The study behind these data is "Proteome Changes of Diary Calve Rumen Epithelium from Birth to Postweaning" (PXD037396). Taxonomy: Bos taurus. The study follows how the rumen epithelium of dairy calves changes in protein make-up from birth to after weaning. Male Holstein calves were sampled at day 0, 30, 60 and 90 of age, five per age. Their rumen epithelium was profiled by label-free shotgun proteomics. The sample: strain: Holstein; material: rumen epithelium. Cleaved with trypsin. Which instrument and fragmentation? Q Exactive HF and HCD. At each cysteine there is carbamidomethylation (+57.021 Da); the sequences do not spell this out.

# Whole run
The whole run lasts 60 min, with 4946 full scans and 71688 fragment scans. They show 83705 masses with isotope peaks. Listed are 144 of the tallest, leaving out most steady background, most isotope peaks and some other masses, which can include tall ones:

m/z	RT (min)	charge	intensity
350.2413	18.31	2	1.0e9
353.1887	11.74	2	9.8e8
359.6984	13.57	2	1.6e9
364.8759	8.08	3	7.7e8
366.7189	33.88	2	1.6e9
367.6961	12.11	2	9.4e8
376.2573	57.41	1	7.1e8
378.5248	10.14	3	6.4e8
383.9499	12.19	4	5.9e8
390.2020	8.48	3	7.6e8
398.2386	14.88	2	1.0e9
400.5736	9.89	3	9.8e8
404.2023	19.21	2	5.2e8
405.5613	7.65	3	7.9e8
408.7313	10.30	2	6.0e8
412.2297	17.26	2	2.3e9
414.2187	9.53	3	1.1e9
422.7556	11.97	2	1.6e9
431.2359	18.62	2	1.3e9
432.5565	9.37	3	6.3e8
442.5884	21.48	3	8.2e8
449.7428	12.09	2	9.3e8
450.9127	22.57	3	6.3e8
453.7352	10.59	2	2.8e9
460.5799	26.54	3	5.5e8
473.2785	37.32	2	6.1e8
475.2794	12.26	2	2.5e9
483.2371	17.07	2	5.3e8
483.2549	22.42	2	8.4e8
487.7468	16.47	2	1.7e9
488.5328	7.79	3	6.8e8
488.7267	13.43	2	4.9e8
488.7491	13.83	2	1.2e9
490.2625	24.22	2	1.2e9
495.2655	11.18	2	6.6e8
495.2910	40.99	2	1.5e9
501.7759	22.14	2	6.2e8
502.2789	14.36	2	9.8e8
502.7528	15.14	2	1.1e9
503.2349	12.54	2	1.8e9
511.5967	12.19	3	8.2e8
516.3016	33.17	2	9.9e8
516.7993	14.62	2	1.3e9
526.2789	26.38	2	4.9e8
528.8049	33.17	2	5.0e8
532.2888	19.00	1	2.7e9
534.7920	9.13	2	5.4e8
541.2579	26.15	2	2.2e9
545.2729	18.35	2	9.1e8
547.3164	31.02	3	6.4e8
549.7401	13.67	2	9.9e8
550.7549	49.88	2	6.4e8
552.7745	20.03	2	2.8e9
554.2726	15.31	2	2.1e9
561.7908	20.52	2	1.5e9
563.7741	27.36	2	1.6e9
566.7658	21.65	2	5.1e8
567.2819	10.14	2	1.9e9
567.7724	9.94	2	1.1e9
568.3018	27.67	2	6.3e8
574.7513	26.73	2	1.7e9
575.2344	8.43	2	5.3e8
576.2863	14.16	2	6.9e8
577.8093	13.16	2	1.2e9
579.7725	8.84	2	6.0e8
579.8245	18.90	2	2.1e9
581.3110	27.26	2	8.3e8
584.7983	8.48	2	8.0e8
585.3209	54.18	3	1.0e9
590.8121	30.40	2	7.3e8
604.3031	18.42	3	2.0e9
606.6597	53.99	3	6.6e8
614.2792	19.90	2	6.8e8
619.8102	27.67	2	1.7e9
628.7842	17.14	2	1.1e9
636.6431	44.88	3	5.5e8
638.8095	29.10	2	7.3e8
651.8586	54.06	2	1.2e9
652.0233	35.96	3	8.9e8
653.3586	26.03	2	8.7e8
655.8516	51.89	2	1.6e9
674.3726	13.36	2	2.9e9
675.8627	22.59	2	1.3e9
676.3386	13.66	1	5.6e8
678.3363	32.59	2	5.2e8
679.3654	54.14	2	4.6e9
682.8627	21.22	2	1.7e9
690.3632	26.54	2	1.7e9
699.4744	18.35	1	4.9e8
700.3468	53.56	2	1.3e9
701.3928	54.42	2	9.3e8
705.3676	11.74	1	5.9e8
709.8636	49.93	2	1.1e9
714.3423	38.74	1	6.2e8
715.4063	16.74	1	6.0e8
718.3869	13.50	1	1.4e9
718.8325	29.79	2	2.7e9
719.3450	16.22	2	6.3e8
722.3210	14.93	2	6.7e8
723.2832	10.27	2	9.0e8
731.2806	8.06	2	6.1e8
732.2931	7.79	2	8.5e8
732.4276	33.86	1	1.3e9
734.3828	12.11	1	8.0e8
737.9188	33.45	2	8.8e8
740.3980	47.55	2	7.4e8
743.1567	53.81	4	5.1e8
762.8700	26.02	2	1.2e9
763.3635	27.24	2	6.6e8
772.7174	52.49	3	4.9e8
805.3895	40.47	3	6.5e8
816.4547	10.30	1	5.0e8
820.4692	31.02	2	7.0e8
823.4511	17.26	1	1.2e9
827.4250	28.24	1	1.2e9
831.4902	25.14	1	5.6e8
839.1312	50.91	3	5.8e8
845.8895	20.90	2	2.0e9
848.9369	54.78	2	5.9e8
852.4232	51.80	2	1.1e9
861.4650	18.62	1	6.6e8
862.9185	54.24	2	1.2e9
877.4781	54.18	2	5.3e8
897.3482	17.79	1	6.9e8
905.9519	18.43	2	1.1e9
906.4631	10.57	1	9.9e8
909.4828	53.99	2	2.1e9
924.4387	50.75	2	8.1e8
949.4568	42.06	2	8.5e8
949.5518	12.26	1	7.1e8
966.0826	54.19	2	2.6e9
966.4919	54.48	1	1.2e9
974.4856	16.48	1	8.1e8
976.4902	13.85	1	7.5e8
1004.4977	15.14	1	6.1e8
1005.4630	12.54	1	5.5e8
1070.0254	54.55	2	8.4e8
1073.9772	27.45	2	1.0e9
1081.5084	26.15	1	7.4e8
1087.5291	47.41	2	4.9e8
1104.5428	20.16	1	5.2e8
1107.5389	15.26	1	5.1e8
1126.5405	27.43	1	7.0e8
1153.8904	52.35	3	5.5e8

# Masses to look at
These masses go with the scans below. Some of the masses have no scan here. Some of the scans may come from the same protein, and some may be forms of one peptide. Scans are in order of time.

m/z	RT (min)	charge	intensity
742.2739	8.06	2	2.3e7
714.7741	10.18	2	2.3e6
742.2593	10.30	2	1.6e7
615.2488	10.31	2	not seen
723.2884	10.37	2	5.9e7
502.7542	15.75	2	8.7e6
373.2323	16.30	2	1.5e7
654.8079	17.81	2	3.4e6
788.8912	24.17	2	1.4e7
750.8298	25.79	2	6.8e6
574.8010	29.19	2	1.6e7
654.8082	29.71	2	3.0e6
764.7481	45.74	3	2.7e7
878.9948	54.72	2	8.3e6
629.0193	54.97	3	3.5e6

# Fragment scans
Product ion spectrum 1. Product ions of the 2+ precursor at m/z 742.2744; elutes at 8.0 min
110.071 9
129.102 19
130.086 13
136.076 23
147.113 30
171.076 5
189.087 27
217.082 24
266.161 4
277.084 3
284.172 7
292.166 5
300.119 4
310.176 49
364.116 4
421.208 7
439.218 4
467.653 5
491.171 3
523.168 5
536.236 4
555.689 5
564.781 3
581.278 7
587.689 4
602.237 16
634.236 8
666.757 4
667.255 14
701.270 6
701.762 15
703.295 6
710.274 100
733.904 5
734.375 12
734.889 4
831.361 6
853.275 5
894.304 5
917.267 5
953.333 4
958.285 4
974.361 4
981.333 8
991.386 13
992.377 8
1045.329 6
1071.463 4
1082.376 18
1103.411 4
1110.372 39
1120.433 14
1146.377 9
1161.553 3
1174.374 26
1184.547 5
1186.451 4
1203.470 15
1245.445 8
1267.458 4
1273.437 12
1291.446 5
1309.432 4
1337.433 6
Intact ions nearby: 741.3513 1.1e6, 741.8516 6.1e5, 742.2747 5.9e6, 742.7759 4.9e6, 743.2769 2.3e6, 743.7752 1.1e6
Possible peptides: unidentified

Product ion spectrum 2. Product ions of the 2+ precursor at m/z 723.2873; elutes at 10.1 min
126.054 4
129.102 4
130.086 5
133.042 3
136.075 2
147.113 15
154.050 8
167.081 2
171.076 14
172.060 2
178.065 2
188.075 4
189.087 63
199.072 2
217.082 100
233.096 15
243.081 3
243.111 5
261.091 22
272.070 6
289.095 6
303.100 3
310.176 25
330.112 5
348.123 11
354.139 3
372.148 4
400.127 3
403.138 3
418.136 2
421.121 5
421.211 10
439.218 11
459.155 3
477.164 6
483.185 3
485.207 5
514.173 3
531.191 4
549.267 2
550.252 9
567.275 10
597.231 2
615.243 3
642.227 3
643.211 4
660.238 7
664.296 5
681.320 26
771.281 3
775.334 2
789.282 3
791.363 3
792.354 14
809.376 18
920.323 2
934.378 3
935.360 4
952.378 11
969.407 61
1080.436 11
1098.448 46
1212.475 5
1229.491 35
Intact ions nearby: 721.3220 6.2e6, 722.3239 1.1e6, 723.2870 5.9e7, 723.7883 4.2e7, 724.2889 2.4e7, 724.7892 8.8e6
Possible peptides: {"SEMECQNQEYK": "99%"}
Peaks accounted for:
147.113,y_1
310.176,y_2
439.218,y_3
567.275,y_4
681.320,y_5
809.376,y_6
969.407,y_7
485.207,y_7++
1098.448,y_8
1229.491,y_9
615.243,y_9++
217.082,b_2
348.123,b_3
477.164,b_4
129.102,y_1-H2O
130.086,y_1-NH3
421.211,y_3-H2O
549.267,y_4-H2O
550.252,y_4-NH3
664.296,y_5-NH3
791.363,y_6-H2O
792.354,y_6-NH3
952.378,y_7-NH3
1080.436,y_8-H2O
1212.475,y_9-NH3
199.072,b_2-H2O
330.112,b_3-H2O
459.155,b_4-H2O
189.087,a_2
233.096,int. EM-CO
243.081,int. EM-H2O
243.111,int. QN
261.091,int. EM
289.095,int. CQ
354.139,int. NQE-H2O
372.148,int. NQE
400.127,int. ECQ-H2O
403.138,int. CQN
418.136,int. ECQ
421.121,int. MEC
133.042,Imm-C(cam)
136.075,Imm-Y

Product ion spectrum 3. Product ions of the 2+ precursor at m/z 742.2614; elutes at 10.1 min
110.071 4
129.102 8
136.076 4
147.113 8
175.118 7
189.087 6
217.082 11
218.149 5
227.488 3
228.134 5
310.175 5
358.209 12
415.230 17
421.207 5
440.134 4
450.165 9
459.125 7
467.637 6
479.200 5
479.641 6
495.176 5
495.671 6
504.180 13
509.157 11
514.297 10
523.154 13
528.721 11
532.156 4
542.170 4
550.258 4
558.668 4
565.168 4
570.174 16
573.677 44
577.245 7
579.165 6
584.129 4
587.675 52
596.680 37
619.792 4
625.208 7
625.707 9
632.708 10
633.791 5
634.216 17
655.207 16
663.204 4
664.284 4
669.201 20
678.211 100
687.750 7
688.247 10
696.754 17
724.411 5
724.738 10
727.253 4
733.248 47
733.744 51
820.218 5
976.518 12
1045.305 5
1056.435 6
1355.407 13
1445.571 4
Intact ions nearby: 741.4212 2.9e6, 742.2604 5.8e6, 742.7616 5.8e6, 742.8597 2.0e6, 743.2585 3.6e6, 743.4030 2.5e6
Possible peptides: {"SEMECQNQEYK + a calcium ion in place of two protons (+37.947 Da) (site open)": "25%"}
Peaks accounted for:
147.113,y_1
310.175,y_2
634.216,y_9++
217.082,b_2
1045.305,b_8
129.102,y_1-H2O
421.207,y_3-H2O
550.258,y_4-NH3
664.284,y_5-NH3
625.208,y_9-H2O++
625.707,y_9-NH3++
189.087,a_2
733.248,precursor-H2O++
733.744,precursor-NH3++
136.076,Imm-Y

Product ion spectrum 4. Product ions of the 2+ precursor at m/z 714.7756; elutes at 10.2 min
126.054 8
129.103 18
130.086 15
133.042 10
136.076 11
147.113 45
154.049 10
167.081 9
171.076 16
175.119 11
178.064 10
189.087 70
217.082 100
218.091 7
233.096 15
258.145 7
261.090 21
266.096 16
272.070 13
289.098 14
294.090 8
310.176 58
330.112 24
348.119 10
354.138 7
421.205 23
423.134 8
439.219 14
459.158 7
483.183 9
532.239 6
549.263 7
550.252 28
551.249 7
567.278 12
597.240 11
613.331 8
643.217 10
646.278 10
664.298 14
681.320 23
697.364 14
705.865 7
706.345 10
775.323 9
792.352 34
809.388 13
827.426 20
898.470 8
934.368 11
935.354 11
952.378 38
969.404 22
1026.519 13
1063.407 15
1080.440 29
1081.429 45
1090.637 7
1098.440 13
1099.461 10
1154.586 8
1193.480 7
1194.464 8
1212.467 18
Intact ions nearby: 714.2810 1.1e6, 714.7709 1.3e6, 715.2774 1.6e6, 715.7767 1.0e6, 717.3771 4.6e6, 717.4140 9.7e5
Possible peptides: unassigned

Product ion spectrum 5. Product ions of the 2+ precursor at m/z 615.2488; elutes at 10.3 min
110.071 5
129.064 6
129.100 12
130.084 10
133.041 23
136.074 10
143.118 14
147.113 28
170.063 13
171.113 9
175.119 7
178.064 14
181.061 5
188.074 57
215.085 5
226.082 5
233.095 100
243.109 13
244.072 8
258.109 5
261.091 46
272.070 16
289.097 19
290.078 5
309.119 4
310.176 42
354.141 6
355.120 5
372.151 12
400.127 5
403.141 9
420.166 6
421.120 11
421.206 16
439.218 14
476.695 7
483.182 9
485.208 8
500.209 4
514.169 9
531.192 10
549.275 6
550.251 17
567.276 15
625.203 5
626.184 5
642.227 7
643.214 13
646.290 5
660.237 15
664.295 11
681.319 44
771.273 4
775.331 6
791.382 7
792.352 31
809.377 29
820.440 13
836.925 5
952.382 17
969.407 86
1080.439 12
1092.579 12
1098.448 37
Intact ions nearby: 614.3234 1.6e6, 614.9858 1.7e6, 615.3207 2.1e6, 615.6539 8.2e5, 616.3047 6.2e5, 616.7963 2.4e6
Against scan 2, this peptide measures about 216.08 Da lighter. Shared peaks include scan 2's y_2, y_3, y_4, y_5, y_6, y_7, y_7++ and y_8. Shifted by that mass: scan 2's b_4 to 261.091 (b_2 here).
Possible peptides: {"MECQNQEYK": "99%"}
Peaks accounted for:
147.113,y_1
310.176,y_2
439.218,y_3
567.276,y_4
681.319,y_5
809.377,y_6
969.407,y_7
485.208,y_7++
1098.448,y_8
261.091,b_2
421.120,b_3
130.084,y_1-NH3
421.206,y_3-H2O
550.251,y_4-NH3
664.295,y_5-NH3
792.352,y_6-NH3
952.382,y_7-NH3
476.695,y_7-NH3++
1080.439,y_8-H2O
233.095,a_2
243.109,int. QN
258.109,int. QE
272.070,int. EC-H2O
289.097,int. CQ
290.078,int. EC
354.141,int. NQE-H2O
372.151,int. NQE
403.141,int. CQN
500.209,int. QNQE
136.074,Imm-Y

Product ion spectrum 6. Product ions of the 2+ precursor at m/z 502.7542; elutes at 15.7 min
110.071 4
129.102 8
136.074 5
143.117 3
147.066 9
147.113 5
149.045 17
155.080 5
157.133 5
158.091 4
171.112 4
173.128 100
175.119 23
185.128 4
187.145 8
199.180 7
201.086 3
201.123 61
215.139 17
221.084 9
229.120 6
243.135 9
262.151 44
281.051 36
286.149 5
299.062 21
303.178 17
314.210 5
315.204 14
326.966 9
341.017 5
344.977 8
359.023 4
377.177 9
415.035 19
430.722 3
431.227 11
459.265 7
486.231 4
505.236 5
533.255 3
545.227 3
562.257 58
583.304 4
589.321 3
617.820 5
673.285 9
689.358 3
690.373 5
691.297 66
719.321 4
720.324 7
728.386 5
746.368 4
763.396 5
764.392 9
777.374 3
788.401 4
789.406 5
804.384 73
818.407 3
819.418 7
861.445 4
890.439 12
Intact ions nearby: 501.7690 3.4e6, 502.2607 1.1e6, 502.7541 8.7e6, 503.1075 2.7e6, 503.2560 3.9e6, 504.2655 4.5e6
Possible peptides: {"SLLEGQDSR": "99%"}
Peaks accounted for:
175.119,y_1
262.151,y_2
377.177,y_3
505.236,y_4
562.257,y_5
691.297,y_6
804.384,y_7
201.123,b_2
314.210,b_3
158.091,y_1-NH3
545.227,y_5-NH3
673.285,y_6-H2O
173.128,a_2
215.139,int. LE-CO
243.135,int. LE

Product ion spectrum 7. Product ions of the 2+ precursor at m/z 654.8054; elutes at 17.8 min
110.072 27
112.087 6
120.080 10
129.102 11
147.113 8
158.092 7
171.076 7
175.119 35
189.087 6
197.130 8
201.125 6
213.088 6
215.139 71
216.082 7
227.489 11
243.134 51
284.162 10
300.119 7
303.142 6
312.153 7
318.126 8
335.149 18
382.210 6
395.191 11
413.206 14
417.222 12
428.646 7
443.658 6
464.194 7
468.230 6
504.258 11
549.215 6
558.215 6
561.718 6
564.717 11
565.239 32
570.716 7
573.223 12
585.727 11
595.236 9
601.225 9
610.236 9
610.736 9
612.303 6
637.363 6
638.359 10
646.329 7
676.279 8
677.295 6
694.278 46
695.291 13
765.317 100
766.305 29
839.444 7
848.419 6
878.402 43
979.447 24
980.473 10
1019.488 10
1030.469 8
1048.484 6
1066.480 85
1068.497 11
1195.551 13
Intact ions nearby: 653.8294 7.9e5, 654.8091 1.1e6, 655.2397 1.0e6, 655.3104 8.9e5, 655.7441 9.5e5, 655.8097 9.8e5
Possible peptides: {"LESTLAETECR": "99%"}
Peaks accounted for:
175.119,y_1
335.149,y_2
464.194,y_3
565.239,y_4
694.278,y_5
765.317,y_6
878.402,y_7
979.447,y_8
1066.480,y_9
243.134,b_2
158.092,y_1-NH3
318.126,y_2-NH3
312.153,b_3-H2O
413.206,b_4-H2O
215.139,a_2
171.076,int. ST-H2O
189.087,int. ST
112.087,Imm-R-NH3

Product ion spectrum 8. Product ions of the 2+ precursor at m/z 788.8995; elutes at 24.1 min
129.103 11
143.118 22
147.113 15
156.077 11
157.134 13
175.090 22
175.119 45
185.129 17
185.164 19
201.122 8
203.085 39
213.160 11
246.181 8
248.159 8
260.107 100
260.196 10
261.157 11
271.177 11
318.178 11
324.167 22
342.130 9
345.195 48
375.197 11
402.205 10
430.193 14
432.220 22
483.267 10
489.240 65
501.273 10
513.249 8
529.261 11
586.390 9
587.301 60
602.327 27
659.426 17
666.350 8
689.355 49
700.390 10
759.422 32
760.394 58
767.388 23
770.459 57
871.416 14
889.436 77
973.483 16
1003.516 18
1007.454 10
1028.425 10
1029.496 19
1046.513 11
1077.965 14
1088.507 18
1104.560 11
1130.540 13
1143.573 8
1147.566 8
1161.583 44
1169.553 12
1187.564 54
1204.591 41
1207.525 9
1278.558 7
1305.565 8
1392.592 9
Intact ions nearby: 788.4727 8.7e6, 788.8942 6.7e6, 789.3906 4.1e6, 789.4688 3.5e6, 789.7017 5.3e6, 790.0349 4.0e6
Possible peptides: {"MAGIGTR[Deamidated]EASLGGGGGGK": "90%"}
Peaks accounted for:
147.113,y_1
261.157,y_3
318.178,y_4
375.197,y_5
432.220,y_6
489.240,y_7
602.327,y_8
689.355,y_9
760.394,y_10
889.436,y_11
1046.513,y_12
1147.566,y_13
1204.591,y_14
203.085,b_2
260.107,b_3
129.103,y_1-H2O
871.416,y_11-H2O
1029.496,y_12-NH3
1130.540,y_13-NH3
1187.564,y_14-NH3
513.249,b_6-H2O
175.090,a_2
201.122,int. SL

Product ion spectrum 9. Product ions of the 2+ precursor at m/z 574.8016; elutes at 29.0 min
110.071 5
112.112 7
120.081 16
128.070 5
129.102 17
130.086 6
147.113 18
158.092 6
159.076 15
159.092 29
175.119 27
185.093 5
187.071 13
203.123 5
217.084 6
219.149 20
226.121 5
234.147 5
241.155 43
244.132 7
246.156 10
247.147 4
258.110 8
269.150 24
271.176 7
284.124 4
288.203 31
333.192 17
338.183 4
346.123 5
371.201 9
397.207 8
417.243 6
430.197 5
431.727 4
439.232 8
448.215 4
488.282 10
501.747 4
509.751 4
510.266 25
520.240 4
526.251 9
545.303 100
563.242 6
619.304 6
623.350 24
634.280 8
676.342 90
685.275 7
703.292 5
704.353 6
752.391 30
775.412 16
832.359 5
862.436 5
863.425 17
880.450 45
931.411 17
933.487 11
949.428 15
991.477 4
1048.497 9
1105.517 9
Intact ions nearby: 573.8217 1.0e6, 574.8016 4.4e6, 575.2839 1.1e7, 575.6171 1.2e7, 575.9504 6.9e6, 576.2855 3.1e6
Possible peptides: {"[Delta:H(2)C(2)]-LEQEIATYR": "80%"}
Peaks accounted for:
175.119,y_1
338.183,y_2
439.232,y_3
510.266,y_4
623.350,y_5
752.391,y_6
880.450,y_7
269.150,b_2
397.207,b_3
526.251,b_4
158.092,y_1-NH3
862.436,y_7-H2O
863.425,y_7-NH3
431.727,y_7-H2O++
991.477,y_8-H2O
112.112,a_1
241.155,a_2

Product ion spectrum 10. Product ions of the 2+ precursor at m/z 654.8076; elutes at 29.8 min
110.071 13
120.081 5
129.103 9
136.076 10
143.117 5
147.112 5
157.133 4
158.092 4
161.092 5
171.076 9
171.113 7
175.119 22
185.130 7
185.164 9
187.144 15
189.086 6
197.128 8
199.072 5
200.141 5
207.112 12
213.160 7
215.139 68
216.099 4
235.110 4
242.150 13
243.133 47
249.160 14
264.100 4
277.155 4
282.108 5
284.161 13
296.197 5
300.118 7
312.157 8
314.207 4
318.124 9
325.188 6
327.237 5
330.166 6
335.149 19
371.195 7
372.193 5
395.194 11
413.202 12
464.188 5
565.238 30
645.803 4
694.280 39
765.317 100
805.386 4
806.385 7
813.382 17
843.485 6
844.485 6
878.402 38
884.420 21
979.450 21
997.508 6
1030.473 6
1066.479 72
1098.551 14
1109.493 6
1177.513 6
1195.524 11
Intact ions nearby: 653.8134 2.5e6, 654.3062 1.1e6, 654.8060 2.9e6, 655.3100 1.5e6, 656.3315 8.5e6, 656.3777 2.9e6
The same precursor as scan 7, but 12 min later. The peaks in common include scan 7's y_2, y_3, y_4, y_5, y_6, y_7, y_8 and y_9.
Possible peptides: {"LESTLAETECR": "99%"}
Peaks accounted for:
175.119,y_1
335.149,y_2
464.188,y_3
565.238,y_4
694.280,y_5
765.317,y_6
878.402,y_7
979.450,y_8
1066.479,y_9
1195.524,y_10
243.133,b_2
330.166,b_3
158.092,y_1-NH3
318.124,y_2-NH3
1177.513,y_10-H2O
312.157,b_3-H2O
413.202,b_4-H2O
215.139,a_2
645.803,precursor-H2O++
157.133,int. LA-CO
161.092,int. ST-CO
171.076,int. ST-H2O
185.130,int. LA
189.086,int. ST

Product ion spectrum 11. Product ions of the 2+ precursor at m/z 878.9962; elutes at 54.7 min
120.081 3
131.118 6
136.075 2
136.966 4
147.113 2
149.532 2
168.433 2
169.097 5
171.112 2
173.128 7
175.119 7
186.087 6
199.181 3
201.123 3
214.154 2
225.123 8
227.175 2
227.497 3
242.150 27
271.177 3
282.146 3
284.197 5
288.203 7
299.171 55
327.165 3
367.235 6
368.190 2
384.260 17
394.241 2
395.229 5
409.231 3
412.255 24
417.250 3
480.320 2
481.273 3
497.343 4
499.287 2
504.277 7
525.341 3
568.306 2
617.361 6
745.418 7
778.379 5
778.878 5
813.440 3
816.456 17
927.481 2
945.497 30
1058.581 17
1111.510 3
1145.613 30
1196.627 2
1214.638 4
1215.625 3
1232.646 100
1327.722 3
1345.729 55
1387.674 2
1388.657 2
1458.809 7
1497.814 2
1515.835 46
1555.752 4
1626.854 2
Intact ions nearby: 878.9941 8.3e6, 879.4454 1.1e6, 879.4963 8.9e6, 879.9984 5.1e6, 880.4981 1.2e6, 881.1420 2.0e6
Possible peptides: {"LQGLISSIEAQLSELR": "50%", "IQGLISSIEAQLSELR": "50%"}
Leucine and isoleucine cannot be told apart here.
Peaks accounted for, assuming the first:
175.119,y_1
288.203,y_2
417.250,y_3
504.277,y_4
617.361,y_5
745.418,y_6
816.456,y_7
945.497,y_8
1058.581,y_9
1145.613,y_10
1232.646,y_11
1345.729,y_12
1458.809,y_13
1515.835,y_14
242.150,b_2
299.171,b_3
412.255,b_4
525.341,b_5
927.481,y_8-H2O
1214.638,y_11-H2O
1215.625,y_11-NH3
1327.722,y_12-H2O
1497.814,y_14-H2O
1626.854,y_15-NH3
813.440,y_15-H2O++
225.123,b_2-NH3
282.146,b_3-NH3
394.241,b_4-H2O
395.229,b_4-NH3
214.154,a_2
271.177,a_3
384.260,a_4
497.343,a_5
171.112,int. GL
173.128,int. IS-CO
186.087,int. QG
199.181,int. LI-CO
201.123,int. IS
227.175,int. LI
284.197,int. GLI

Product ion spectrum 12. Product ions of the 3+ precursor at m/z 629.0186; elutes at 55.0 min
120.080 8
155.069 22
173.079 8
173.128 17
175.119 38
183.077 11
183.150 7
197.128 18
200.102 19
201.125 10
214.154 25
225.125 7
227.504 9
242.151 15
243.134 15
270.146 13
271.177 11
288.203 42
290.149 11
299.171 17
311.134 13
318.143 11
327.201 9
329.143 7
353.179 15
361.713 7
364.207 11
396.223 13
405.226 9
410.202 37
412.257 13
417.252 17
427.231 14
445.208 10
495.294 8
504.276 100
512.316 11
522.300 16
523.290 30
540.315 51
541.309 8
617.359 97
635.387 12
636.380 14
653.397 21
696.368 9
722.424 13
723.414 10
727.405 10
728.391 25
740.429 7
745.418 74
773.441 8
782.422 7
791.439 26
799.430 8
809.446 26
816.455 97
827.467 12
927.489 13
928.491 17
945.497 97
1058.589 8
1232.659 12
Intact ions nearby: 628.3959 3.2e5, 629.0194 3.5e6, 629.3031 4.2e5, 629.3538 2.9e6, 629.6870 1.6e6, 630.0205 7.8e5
Possible peptides: {"QLQGLISSIEAQLSELR": "50%", "QIQGLISSIEAQLSELR": "50%"}
Leucine and isoleucine cannot be told apart here.
Peaks accounted for, assuming the first:
175.119,y_1
288.203,y_2
417.252,y_3
504.276,y_4
617.359,y_5
745.418,y_6
816.455,y_7
945.497,y_8
1058.589,y_9
1232.659,y_11
242.151,b_2
427.231,b_4
540.315,b_5
653.397,b_6
740.429,b_7
827.467,b_8
271.177,y_2-NH3
727.405,y_6-H2O
728.391,y_6-NH3
364.207,y_6-H2O++
799.430,y_7-NH3
927.489,y_8-H2O
928.491,y_8-NH3
225.125,b_2-NH3
353.179,b_3-NH3
410.202,b_4-NH3
522.300,b_5-H2O
523.290,b_5-NH3
635.387,b_6-H2O
636.380,b_6-NH3
722.424,b_7-H2O
723.414,b_7-NH3
809.446,b_8-H2O
214.154,a_2
512.316,a_5
173.128,int. IS-CO
200.102,int. AQ
201.125,int. IS
243.134,int. IE
299.171,int. LQG
311.134,int. EAQ-H2O
329.143,int. EAQ
412.257,int. LQGL

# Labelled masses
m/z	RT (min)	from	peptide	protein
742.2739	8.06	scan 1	unknown	-
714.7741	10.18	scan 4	unknown	-
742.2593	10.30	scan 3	SEMECQNQEYK with a calcium ion in place of two protons (+37.947 Da) (unlocalised) (only a guess)	KRT15, if the peptide is right
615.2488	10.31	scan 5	MECQNQEYK	KRT15
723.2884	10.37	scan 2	SEMECQNQEYK	KRT15
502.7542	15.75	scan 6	SLLEGQDSR	KRT15
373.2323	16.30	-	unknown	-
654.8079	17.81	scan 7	LESTLAETECR	KRT15
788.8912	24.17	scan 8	MAGIGTR[Deamidated]EASLGGGGGGK	KRT15
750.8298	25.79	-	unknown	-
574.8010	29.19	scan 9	[Delta:H(2)C(2)]-LEQEIATYR (uncertain)	KRT15 (or a close relative), if the peptide is right
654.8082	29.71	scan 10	LESTLAETECR	KRT15
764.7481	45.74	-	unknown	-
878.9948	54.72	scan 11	LQGLISSIEAQLSELR (I or L uncertain)	KRT15
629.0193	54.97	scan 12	QLQGLISSIEAQLSELR (I or L uncertain)	KRT15

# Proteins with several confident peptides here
- Scans 2, 5, 6, 7, 8, 10, 11 and 12: 7 peptides of KRT15 protein (KRT15, Q17QL7). These scans cover residues 344-354, 361-388 and 406-432 of its 453 residues. Scans 3 and 9 may belong here too.